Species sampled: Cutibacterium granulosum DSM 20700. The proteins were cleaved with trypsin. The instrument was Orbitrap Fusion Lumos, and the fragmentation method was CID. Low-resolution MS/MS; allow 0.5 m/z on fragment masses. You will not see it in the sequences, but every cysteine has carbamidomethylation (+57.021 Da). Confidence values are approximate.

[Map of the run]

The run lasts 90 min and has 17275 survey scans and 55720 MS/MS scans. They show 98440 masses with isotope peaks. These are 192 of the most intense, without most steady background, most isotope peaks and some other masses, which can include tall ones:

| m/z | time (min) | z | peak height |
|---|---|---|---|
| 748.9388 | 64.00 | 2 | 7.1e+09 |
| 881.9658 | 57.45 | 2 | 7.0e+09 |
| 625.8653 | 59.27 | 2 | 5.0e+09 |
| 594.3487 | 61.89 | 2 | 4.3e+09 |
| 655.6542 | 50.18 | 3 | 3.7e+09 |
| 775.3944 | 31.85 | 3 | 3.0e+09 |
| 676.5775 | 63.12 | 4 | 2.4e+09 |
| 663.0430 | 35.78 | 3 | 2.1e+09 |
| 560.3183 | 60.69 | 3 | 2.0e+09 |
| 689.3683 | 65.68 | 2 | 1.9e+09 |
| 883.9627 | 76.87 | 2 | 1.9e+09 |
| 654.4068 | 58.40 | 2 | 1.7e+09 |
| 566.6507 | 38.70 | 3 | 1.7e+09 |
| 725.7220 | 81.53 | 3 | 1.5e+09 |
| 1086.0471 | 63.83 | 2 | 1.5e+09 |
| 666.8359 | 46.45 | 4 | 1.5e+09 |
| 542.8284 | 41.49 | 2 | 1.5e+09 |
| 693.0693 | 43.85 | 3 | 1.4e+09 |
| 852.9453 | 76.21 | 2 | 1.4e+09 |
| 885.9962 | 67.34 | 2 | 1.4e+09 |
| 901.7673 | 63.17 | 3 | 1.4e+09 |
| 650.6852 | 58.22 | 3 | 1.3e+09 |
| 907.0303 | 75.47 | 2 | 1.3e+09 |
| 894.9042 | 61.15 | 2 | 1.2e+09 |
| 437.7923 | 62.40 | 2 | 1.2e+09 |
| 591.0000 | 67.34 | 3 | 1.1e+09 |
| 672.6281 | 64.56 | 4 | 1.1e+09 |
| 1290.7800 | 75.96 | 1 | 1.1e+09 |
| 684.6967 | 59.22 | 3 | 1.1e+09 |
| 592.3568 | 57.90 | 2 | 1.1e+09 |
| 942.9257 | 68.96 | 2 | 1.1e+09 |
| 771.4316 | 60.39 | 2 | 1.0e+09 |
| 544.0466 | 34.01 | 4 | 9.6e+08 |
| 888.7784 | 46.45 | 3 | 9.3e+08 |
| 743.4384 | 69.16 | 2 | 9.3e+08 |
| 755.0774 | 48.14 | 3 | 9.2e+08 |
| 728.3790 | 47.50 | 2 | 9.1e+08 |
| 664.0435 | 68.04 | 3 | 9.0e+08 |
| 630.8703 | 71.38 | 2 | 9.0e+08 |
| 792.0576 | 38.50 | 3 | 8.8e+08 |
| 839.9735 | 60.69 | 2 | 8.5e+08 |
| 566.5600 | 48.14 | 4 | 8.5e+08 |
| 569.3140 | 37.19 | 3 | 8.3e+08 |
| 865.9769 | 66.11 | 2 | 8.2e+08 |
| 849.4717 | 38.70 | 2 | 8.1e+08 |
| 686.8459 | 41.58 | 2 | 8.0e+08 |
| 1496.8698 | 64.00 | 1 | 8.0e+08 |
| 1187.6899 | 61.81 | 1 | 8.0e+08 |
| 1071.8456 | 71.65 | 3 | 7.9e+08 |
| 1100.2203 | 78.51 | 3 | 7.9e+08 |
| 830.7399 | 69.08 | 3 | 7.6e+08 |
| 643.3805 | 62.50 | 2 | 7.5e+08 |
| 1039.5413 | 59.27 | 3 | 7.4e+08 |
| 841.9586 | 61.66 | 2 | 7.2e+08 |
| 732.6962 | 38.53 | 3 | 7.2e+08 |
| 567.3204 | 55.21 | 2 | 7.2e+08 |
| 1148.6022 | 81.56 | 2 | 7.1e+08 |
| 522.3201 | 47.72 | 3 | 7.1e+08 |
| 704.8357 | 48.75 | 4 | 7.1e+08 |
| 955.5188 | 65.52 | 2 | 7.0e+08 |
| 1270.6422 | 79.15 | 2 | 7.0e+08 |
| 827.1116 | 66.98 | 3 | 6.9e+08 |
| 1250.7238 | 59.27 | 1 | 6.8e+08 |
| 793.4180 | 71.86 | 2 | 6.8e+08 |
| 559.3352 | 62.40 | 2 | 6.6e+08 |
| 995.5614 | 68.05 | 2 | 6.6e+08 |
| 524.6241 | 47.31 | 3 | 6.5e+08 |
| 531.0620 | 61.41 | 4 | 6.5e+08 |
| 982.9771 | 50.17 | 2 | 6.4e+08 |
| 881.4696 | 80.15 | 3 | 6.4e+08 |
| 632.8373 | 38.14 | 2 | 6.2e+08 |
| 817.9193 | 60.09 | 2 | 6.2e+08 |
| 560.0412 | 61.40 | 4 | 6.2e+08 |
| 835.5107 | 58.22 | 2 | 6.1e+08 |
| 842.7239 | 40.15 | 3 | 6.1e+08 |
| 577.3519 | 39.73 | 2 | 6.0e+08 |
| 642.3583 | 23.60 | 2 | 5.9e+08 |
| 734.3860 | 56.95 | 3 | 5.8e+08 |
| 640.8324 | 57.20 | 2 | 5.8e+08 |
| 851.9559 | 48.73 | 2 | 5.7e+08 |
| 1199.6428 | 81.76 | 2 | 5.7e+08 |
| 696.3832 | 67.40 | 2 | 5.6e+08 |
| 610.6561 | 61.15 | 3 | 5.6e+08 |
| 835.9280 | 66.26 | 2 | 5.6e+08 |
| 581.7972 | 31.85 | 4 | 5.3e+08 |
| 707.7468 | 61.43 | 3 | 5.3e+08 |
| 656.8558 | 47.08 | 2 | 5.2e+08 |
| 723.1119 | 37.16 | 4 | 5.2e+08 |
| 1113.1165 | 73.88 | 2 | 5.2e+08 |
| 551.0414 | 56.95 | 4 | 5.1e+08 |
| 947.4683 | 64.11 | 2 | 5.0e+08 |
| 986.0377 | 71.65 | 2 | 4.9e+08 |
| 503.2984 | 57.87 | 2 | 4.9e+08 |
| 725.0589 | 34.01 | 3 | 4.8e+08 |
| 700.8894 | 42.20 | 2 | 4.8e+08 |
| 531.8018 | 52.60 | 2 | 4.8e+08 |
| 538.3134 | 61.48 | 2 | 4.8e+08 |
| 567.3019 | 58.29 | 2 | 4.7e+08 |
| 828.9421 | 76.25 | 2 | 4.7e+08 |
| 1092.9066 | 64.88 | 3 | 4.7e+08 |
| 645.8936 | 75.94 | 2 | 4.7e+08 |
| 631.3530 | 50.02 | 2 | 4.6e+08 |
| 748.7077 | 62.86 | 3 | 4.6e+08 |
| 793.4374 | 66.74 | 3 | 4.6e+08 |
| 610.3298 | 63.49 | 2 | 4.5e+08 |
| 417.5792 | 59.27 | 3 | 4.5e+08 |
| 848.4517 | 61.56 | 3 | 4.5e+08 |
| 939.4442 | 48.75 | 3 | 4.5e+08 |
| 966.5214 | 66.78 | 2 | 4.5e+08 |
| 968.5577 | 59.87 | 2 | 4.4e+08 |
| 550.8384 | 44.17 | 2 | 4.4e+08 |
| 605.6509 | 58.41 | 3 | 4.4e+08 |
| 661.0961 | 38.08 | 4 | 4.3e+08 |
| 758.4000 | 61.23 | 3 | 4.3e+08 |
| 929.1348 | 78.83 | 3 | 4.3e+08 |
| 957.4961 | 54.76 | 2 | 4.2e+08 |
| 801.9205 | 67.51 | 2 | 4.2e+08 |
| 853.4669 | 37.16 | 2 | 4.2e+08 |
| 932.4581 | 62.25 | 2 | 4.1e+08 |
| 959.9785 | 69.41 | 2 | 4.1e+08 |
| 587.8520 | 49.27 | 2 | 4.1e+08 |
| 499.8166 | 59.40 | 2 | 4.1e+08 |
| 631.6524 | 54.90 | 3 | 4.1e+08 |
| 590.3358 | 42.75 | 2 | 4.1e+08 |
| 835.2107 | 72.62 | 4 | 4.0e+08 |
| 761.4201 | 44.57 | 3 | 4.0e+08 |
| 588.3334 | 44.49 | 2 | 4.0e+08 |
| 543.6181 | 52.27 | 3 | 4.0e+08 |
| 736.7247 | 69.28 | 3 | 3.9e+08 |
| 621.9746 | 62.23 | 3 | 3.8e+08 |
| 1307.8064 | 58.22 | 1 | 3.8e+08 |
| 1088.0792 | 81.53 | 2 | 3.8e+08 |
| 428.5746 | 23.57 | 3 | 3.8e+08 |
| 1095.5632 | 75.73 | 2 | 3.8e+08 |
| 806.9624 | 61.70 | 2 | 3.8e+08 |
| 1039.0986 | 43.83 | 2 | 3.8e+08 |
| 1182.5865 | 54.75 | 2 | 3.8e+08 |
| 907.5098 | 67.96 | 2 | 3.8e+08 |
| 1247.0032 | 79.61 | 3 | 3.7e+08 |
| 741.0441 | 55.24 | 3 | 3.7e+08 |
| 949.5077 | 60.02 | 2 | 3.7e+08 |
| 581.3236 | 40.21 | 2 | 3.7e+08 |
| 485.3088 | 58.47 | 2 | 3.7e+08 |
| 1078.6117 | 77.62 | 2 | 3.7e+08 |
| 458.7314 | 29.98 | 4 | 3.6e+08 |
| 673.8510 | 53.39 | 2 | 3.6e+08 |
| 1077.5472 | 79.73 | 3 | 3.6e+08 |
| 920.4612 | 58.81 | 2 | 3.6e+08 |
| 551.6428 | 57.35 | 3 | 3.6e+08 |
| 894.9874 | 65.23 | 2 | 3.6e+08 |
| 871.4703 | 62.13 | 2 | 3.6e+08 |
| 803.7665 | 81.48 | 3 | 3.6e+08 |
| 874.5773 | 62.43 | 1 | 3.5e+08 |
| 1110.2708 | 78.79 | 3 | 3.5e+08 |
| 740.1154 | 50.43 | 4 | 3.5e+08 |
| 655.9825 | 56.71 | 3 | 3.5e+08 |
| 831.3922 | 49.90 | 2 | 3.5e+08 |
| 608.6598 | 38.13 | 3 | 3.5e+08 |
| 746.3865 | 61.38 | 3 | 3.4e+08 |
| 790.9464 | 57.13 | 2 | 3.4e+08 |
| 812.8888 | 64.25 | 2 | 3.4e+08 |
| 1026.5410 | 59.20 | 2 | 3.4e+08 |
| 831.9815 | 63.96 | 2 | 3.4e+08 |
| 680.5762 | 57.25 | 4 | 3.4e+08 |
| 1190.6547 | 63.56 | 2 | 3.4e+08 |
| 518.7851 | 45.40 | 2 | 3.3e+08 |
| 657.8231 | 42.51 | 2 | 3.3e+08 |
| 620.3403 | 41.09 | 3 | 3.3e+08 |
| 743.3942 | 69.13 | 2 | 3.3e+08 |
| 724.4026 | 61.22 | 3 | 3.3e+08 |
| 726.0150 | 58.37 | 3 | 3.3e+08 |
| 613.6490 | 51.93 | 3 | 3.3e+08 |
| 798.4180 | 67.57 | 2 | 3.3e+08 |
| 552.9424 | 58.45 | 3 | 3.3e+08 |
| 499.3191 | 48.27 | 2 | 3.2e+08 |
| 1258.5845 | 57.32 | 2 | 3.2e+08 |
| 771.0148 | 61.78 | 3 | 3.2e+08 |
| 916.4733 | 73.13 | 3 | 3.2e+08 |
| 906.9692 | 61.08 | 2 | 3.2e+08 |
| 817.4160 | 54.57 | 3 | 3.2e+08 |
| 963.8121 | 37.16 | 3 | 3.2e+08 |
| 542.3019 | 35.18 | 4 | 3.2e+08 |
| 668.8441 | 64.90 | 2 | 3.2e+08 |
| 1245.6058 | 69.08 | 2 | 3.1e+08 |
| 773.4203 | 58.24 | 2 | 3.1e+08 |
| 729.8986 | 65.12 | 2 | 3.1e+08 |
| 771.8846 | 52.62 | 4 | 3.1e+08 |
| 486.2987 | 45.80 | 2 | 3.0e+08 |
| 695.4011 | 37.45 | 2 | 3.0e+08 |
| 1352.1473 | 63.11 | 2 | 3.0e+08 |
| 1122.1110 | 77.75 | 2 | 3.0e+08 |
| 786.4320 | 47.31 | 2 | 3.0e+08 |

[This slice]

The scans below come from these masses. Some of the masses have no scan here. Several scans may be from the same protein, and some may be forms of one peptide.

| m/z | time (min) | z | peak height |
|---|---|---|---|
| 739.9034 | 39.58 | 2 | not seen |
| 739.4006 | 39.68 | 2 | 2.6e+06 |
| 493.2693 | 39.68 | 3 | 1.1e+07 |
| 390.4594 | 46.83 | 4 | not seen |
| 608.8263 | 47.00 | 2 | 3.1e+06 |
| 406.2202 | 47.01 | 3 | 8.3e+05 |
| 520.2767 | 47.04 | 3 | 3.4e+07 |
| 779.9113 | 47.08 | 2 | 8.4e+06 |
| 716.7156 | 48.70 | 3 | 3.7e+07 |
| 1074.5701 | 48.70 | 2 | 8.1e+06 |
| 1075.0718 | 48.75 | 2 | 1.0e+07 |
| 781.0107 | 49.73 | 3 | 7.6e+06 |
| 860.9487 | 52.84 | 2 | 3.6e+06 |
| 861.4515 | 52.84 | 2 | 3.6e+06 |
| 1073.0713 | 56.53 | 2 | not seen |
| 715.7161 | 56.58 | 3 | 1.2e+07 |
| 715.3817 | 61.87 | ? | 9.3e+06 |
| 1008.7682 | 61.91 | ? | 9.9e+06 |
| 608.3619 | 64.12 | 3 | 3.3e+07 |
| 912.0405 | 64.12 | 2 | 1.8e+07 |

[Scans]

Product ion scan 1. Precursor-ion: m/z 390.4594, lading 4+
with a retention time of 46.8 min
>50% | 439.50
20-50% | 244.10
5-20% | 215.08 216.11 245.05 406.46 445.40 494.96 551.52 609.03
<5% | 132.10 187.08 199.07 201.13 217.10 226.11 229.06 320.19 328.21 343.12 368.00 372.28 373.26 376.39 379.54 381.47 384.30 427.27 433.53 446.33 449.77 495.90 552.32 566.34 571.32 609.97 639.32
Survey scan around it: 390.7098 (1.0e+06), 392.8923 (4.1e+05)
Putative peptide: GWVDLVIHPHETR
Est. probability: 99%
Matched peaks: 216.11: a2; 244.10: b2; 343.12: b3; 368.00: y9+++; 406.46: y10+++; 439.50: y11+++; 445.40: y7++; 494.96: y8++; 551.52: y9++; 609.03: y10++

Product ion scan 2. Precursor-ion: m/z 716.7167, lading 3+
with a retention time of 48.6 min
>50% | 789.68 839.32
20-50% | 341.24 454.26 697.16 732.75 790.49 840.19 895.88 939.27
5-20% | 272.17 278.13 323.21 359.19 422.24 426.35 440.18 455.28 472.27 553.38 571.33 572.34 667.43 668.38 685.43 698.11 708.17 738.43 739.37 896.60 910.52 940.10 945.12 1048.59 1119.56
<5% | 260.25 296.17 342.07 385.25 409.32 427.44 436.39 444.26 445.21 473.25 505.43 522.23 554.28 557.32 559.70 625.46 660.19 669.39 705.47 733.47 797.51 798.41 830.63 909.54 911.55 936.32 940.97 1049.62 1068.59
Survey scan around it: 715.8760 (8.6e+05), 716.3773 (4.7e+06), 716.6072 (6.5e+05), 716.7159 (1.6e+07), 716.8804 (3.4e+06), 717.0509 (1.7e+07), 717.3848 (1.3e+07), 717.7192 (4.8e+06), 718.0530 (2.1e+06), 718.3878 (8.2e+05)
Putative peptide: TGLSIVNAPGTIDSGYRGEIK
Est. probability: 90%
Matched peaks: 260.25: y2; 272.17: b3; 341.24: b4-H2O; 359.19: b4; 454.26: b5-H2O; 455.28: b5-H2O 13C; 472.27: b5; 473.25: b5 13C; 553.38: b6-H2O; 554.28: b6-H2O 13C; 571.33: b6; 572.34: b6 13C; 667.43: b7-H2O; 668.38: b7-NH3; 669.39: b7-NH3 13C; 685.43: b7; 697.16: y13++; 732.75: y14++; 738.43: b8-H2O; 789.68: y15++; 839.32: y16++; 895.88: y17++; 909.54: y8; 910.52: b10; 911.55: b10 13C; 939.27: y18++; 945.12: b19++

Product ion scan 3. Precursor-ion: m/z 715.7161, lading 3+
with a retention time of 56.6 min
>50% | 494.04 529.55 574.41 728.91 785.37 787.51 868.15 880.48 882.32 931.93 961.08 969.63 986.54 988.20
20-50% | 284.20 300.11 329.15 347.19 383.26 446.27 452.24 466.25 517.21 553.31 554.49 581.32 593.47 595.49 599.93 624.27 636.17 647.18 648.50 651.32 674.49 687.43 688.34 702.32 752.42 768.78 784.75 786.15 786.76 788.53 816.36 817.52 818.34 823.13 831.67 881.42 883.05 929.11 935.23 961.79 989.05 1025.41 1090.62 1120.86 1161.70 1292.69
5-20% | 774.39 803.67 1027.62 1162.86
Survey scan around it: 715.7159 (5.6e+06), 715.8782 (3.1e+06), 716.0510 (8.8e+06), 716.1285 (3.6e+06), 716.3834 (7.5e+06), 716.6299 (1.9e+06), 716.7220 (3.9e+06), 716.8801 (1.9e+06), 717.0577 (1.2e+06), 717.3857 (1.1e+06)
Putative peptide: VALVNLDQHEPIELQVGDR
Est. probability: 99%
Matched peaks: 284.20: b3; 347.19: y3; 383.26: b4; 446.27: y4; 574.41: y5; 593.47: b6-NH3; 599.93: b11-H2O++; 647.18: y11++; 687.43: y6; 768.78: y13++; 786.76: b14++; 816.36: y7; 817.52: y7 13C; 882.32: y15++; 931.93: y16++; 988.20: y17++; 1292.69: y11

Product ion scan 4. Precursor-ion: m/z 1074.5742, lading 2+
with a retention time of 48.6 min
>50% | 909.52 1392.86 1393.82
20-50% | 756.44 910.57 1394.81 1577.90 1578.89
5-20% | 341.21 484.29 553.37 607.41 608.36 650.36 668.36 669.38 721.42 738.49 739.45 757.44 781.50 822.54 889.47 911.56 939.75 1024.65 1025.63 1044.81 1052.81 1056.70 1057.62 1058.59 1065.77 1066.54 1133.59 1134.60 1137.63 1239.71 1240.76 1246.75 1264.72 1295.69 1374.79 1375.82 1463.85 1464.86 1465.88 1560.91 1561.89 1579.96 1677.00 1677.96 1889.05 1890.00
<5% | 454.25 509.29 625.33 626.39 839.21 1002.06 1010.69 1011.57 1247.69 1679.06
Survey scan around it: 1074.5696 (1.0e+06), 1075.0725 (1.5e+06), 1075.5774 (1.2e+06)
Putative peptide: TGLSIVNAPGTIDSGYRGEIK
Est. probability: 99%
Matched peaks: 341.21: b4-H2O; 454.25: b5-H2O; 553.37: b6-H2O; 668.36: b7-NH3; 738.49: b8-H2O; 739.45: b8-NH3; 756.44: b8; 757.44: b8 13C; 822.54: y7; 839.21: y16++; 909.52: y8; 1024.65: y9; 1025.63: y9 13C; 1065.77: precursor-H2O++; 1137.63: y10; 1239.71: b13; 1240.76: b13 13C; 1295.69: y12; 1374.79: y13-H2O; 1375.82: y13-NH3; 1392.86: y13; 1393.82: y13 13C; 1463.85: y14; 1464.86: y14 13C; 1560.91: y15-NH3; 1561.89: y15-NH3 13C; 1577.90: y15; 1578.89: y15 13C; 1677.00: y16; 1677.96: y16 13C; 1889.05: b19; 1890.00: b19 13C

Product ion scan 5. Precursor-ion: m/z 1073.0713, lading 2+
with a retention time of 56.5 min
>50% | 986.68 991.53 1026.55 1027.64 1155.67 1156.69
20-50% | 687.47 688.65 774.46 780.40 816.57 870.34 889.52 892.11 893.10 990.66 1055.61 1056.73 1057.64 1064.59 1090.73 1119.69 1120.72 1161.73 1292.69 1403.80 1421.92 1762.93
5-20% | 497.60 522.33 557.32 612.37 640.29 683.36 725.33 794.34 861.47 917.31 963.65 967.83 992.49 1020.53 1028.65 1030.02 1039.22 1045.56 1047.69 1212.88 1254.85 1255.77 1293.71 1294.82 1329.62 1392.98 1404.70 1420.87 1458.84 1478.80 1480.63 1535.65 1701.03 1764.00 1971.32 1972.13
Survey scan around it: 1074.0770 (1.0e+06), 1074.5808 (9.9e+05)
Same neutral mass as scan 3, at another charge and at about the same time. The peaks in common include scan 3's y6, y7 and y11.
Putative peptide: VALVNLDQHEPIELQVGDR
Est. probability: 99%
Matched peaks: 557.32: y5-NH3; 687.47: y6; 816.57: y7; 990.66: b9; 1026.55: y9; 1027.64: y9 13C; 1119.69: b10; 1120.72: b10 13C; 1155.67: y10; 1292.69: y11; 1293.71: y11 13C; 1403.80: y12-NH3; 1404.70: y12-NH3 13C; 1420.87: y12; 1458.84: b13; 1762.93: y15; 1764.00: y15 13C

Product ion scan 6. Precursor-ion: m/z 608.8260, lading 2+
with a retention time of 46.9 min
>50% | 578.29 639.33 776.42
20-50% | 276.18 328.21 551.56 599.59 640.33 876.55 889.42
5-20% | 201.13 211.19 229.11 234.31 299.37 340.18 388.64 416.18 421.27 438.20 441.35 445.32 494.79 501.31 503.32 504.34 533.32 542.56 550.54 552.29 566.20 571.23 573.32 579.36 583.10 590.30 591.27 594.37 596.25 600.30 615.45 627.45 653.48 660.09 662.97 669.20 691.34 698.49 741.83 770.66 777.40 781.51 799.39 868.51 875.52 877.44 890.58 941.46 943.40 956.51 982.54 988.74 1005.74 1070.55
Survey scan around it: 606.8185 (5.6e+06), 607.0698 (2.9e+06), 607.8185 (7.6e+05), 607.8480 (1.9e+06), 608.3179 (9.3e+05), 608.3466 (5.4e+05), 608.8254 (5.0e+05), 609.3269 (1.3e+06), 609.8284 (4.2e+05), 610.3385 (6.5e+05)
Compared with scan 1, the neutral mass is about 342.17 Da lighter. The peaks in common include that scan's y7++, y8++ and y9++.
Putative peptide: DLVIHPHETR
Est. probability: 99%
Matched peaks: 201.13: a2; 211.19: b2-H2O; 229.11: b2; 276.18: y2; 328.21: b3; 388.64: y6++; 441.35: b4; 445.32: y7++; 494.79: y8++; 551.56: y9++; 578.29: b5; 579.36: b5 13C; 599.59: precursor-H2O++; 639.33: y5; 640.33: y5 13C; 776.42: y6; 777.40: y6 13C; 889.42: y7; 890.58: y7 13C; 941.46: b8

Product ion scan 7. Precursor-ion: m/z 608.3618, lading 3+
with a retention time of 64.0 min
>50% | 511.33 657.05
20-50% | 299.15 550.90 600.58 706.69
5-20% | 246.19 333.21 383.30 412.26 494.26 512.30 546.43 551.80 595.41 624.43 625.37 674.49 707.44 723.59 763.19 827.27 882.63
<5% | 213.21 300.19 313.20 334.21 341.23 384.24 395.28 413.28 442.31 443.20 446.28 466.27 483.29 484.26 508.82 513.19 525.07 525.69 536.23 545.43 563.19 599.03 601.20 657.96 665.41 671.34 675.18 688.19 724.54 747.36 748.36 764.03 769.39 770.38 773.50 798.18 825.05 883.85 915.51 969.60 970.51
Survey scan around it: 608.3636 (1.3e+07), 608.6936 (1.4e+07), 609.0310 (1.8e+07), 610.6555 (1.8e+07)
Putative peptide: VAQLVIVPFVHAQFVR
Est. probability: 90%
Matched peaks: 299.15: b3; 395.28: b4-NH3; 412.26: b4; 413.28: b4 13C; 494.26: b5-NH3; 511.33: b5; 512.30: b5 13C; 550.90: y9++; 600.58: y10++; 624.43: b6; 625.37: b6 13C; 657.05: y11++; 706.69: y12++; 723.59: b7; 724.54: b7 13C; 763.19: y13++; 825.05: b15++

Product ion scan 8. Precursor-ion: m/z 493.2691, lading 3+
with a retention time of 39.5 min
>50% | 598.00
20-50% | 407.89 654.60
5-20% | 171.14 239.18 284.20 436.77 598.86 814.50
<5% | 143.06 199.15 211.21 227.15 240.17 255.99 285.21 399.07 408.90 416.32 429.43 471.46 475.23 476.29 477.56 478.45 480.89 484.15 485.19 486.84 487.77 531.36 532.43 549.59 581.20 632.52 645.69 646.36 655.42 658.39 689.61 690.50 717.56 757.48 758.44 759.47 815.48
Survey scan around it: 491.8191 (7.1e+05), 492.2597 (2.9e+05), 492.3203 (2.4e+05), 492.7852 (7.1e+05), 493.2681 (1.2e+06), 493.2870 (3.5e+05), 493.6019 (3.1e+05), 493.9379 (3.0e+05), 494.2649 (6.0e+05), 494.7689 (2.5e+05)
Putative peptide: VAIPDGHVGFVNPR
Est. probability: 99%
Matched peaks: 171.14: b2; 284.20: b3; 399.07: y11+++; 436.77: y12+++; 598.00: y11++; 654.60: y12++; 689.61: y6

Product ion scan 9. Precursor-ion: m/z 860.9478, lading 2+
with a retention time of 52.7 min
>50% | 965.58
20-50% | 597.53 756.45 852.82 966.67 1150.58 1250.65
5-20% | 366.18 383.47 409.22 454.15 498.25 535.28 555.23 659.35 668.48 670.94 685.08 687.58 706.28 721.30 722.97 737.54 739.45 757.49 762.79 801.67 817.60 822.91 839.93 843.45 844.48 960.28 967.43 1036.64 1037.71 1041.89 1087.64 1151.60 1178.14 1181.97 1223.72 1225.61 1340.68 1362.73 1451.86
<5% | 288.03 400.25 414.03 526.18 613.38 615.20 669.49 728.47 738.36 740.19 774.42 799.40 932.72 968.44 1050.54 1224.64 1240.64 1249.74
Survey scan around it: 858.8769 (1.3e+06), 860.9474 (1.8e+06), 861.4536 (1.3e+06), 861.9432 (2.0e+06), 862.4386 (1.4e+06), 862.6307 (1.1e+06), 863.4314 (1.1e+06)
Relative to scan 4, the neutral mass is about 427.25 Da lighter. Recurring here: scan 4's b8. Moved by the same mass: scan 4's y9 to 597.53 (y5 here), y13 to 965.58 (y9 here), y14 to 1036.64 (y10 here), y15 to 1150.58 (y11 here), y16 to 1249.74 (y12 here).
Putative peptide: TGLSIVNAPGTIDSGYR
Est. probability: 90%
Matched peaks: 454.15: b5-H2O; 597.53: y5; 668.48: b7-NH3; 669.49: b7-NH3 13C; 728.47: a8; 739.45: b8-NH3; 756.45: b8; 757.49: b8 13C; 801.67: y16-H2O++; 852.82: precursor-NH3++; 965.58: y9; 966.67: y9 13C; 1036.64: y10; 1150.58: y11; 1151.60: y11 13C; 1249.74: y12; 1362.73: y13

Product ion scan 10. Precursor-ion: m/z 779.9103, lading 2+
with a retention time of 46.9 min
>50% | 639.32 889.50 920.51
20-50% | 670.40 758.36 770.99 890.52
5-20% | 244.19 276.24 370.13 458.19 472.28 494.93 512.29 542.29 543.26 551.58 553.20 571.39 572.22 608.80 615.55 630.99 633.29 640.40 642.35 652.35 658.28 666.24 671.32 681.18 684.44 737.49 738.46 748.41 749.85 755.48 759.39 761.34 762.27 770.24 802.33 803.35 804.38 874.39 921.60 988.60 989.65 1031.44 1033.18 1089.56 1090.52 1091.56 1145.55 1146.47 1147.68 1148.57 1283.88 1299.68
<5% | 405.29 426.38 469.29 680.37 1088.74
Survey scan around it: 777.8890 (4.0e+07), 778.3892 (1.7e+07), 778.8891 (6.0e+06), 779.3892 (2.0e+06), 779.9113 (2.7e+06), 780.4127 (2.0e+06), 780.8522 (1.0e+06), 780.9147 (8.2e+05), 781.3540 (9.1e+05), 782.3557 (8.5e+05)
Relative to scan 6, the neutral mass is about 342.17 Da heavier. Recurring here: scan 6's y2, y5, y7 and y8++. Moved by the same mass: scan 6's b2 to 571.39 (b5 here), b3 to 670.40 (b6 here), b5 to 920.51 (b8 here).
Putative peptide: GWVDLVIHPHETR
Est. probability: 99%
Matched peaks: 244.19: b2; 276.24: y2; 405.29: y3; 458.19: b4; 494.93: y8++; 542.29: y4; 553.20: b5-H2O; 571.39: b5; 572.22: b5 13C; 639.32: y5; 640.40: y5 13C; 652.35: b6-H2O; 670.40: b6; 671.32: b6 13C; 755.48: a7; 758.36: y6-H2O; 770.99: precursor-H2O++; 889.50: y7; 890.52: y7 13C; 920.51: b8; 921.60: b8 13C; 988.60: y8; 989.65: y8 13C

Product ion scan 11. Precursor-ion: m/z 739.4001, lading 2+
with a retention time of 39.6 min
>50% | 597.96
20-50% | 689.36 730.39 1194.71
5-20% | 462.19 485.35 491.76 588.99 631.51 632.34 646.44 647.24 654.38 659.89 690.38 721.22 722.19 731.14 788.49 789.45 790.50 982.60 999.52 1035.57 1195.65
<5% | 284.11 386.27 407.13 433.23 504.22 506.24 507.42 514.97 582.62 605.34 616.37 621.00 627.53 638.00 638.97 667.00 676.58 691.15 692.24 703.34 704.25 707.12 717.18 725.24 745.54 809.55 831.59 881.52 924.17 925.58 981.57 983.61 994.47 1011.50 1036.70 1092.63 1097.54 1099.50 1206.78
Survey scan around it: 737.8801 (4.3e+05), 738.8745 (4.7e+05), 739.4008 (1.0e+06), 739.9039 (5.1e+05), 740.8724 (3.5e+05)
The same neutral mass as scan 8, at another charge and at about the same time. Recurring here: scan 8's y6, y11++ and y12++.
Putative peptide: VAIPDGHVGFVNPR
Est. probability: 99%
Matched peaks: 386.27: y3; 485.35: y4; 491.76: y9++; 588.99: y11-H2O++; 597.96: y11++; 632.34: y5; 654.38: y12++; 689.36: y6; 730.39: precursor-H2O++; 788.49: y7; 789.45: b8; 790.50: b8 13C; 925.58: y8; 982.60: y9; 983.61: y9 13C; 1092.63: b11; 1097.54: y10; 1194.71: y11; 1195.65: y11 13C; 1206.78: b12

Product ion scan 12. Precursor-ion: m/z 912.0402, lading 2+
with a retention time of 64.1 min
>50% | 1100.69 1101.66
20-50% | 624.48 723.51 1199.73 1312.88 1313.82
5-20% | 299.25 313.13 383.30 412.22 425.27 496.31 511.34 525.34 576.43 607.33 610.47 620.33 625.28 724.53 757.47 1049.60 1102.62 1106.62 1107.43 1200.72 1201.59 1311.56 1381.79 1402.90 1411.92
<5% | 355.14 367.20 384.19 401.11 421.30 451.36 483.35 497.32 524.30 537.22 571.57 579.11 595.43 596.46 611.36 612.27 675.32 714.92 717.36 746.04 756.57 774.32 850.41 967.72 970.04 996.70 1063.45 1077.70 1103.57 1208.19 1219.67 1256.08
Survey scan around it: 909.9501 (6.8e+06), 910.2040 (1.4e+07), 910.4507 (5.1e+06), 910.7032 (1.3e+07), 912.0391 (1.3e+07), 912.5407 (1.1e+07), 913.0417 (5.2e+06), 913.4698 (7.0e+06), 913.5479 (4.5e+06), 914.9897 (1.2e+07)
The same neutral mass as scan 7, in a different charge state and at about the same time. Shared peaks include that scan's b3, b4, b5, b6 and b7.
Putative peptide: VAQLVIVPFVHAQFVR
Est. probability: 99%
Matched peaks: 299.25: b3; 412.22: b4; 421.30: y3; 483.35: a5; 511.34: b5; 596.46: a6; 620.33: y5; 624.48: b6; 723.51: b7; 724.53: b7 13C; 757.47: y6; 967.72: b9; 1100.69: y9; 1101.66: y9 13C; 1199.73: y10; 1200.72: y10 13C; 1312.88: y11; 1313.82: y11 13C; 1402.90: b13; 1411.92: y12

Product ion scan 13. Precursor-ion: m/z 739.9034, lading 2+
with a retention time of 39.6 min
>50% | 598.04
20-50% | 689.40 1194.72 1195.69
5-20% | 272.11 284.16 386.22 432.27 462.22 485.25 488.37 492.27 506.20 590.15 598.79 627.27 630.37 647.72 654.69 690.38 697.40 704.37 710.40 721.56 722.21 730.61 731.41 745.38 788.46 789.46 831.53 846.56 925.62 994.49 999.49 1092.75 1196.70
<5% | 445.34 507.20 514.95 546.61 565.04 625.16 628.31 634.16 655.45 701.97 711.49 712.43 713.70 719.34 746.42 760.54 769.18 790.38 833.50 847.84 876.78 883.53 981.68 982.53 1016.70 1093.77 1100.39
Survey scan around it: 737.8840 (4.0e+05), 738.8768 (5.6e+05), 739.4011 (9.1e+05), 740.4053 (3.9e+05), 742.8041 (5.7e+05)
Putative peptide: VAIPDGHVGFVNPR with an M+1 precursor
Est. probability: 99%
Matched peaks: 272.11: y2; 284.16: b3; 386.22: y3; 485.25: y4; 598.04: y11++; 654.69: y12++; 689.40: y6; 730.61: precursor-H2O++; 788.46: y7; 789.46: b8; 790.38: b8 13C; 846.56: b9; 925.62: y8; 1092.75: b11; 1093.77: b11 13C; 1194.72: y11; 1195.69: y11 13C

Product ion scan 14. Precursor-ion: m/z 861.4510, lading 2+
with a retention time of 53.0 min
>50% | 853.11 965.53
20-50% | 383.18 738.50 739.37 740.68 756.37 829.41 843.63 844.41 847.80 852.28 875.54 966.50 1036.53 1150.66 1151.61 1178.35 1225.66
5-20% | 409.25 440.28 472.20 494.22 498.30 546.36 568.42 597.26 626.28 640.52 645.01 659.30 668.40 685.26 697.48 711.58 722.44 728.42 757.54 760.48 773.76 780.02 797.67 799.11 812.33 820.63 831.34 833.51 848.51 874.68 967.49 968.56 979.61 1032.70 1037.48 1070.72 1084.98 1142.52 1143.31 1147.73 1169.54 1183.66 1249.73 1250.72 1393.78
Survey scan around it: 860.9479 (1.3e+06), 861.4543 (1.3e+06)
Putative peptide: TGLSIVNAPGTIDSGYR with an M+1 precursor
Est. probability: 90%
Matched peaks: 472.20: b5; 597.26: y5; 668.40: b7-NH3; 685.26: b7; 738.50: b8-H2O; 756.37: b8; 852.28: precursor-H2O++; 965.53: y9; 966.50: y9 13C; 1036.53: y10; 1037.48: y10 13C; 1150.66: y11; 1249.73: y12

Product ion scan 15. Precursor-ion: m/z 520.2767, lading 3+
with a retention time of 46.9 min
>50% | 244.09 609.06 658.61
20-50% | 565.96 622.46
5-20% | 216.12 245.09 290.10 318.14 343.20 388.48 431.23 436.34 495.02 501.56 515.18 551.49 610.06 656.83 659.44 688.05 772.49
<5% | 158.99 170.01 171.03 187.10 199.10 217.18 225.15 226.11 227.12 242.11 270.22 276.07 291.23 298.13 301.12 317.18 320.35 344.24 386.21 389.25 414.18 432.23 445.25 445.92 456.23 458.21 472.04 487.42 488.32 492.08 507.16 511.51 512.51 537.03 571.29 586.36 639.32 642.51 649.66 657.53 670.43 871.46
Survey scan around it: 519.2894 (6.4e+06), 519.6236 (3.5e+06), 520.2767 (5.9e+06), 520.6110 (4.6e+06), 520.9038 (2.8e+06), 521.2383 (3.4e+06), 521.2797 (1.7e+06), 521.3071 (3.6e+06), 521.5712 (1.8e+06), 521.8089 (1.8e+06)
The same neutral mass as scan 1, in a different charge state and at about the same time. Recurring here: scan 1's b2, b3, y7++, y8++, y9++ and y10++.
Putative peptide: GWVDLVIHPHETR
Est. probability: 99%
Matched peaks: 216.12: a2; 226.11: b2-H2O; 244.09: b2; 276.07: y2; 343.20: b3; 436.34: y7-H2O++; 445.25: y7++; 458.21: b4; 495.02: y8++; 551.49: y9++; 571.29: b5; 609.06: y10++; 639.32: y5; 658.61: y11++; 670.43: b6

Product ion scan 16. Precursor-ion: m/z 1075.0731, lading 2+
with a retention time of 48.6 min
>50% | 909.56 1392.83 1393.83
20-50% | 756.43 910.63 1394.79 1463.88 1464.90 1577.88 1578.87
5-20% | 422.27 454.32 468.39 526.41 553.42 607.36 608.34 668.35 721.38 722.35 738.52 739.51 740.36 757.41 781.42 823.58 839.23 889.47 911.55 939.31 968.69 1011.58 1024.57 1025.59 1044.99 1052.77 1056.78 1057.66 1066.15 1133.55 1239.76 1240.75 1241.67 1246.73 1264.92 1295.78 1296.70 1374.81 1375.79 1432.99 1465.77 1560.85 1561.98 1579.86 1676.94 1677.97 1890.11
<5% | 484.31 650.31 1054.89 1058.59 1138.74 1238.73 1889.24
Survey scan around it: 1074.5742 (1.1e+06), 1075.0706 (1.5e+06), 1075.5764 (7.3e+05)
Putative peptide: TGLSIVNAPGTIDSGYRGEIK with an M+1 precursor
Est. probability: 98%
Matched peaks: 454.32: b5-H2O; 553.42: b6-H2O; 668.35: b7-NH3; 738.52: b8-H2O; 739.51: b8-NH3; 740.36: b8-NH3 13C; 756.43: b8; 757.41: b8 13C; 839.23: y16++; 909.56: y8; 939.31: y18++; 1011.58: b11; 1024.57: y9; 1025.59: y9 13C; 1238.73: y11; 1239.76: b13; 1240.75: b13 13C; 1295.78: y12; 1296.70: y12 13C; 1374.81: y13-H2O; 1375.79: y13-NH3; 1392.83: y13; 1393.83: y13 13C; 1463.88: y14; 1464.90: y14 13C; 1560.85: y15-NH3; 1561.98: y15-NH3 13C; 1577.88: y15; 1676.94: y16

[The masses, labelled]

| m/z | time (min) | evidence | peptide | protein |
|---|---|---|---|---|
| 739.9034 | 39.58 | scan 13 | VAIPDGHVGFVNPR with an M+1 precursor | dut |
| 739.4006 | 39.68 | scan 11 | VAIPDGHVGFVNPR | dut |
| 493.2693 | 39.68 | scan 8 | VAIPDGHVGFVNPR | dut |
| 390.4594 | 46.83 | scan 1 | GWVDLVIHPHETR | Methylmalonyl-CoA carboxyltransferase (A0A9X5LUY7) |
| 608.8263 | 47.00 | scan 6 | DLVIHPHETR | Methylmalonyl-CoA carboxyltransferase (A0A9X5LUY7) |
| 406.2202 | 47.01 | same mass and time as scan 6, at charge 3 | DLVIHPHETR | Methylmalonyl-CoA carboxyltransferase (A0A9X5LUY7) |
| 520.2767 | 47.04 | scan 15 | GWVDLVIHPHETR | Methylmalonyl-CoA carboxyltransferase (A0A9X5LUY7) |
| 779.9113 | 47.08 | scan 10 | GWVDLVIHPHETR | Methylmalonyl-CoA carboxyltransferase (A0A9X5LUY7) |
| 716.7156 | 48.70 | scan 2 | TGLSIVNAPGTIDSGYRGEIK | dut |
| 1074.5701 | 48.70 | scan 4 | TGLSIVNAPGTIDSGYRGEIK | dut |
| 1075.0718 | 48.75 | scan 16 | TGLSIVNAPGTIDSGYRGEIK with an M+1 precursor | dut |
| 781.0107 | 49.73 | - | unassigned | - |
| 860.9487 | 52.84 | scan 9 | TGLSIVNAPGTIDSGYR | dut |
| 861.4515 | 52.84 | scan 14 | TGLSIVNAPGTIDSGYR with an M+1 precursor | dut |
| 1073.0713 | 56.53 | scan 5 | VALVNLDQHEPIELQVGDR | dut |
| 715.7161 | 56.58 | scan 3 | VALVNLDQHEPIELQVGDR | dut |
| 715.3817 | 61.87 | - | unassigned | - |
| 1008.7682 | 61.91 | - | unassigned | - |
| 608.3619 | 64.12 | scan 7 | VAQLVIVPFVHAQFVR | dut |
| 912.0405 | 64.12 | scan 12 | VAQLVIVPFVHAQFVR | dut |

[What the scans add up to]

- Scans 1, 6, 10 and 15: 2 peptides of Methylmalonyl-CoA carboxyltransferase (L860_02250, A0A9X5LUY7). These scans cover residues 486-498 of its 525 residues.
- Scans 2, 3, 4, 5, 7, 8, 9, 11, 12, 13, 14 and 16: 5 peptides of Deoxyuridine 5'-triphosphate nucleotidohydrolase (dut, U1GJK8). These scans cover residues 48-61 and 68-123 of its 143 residues.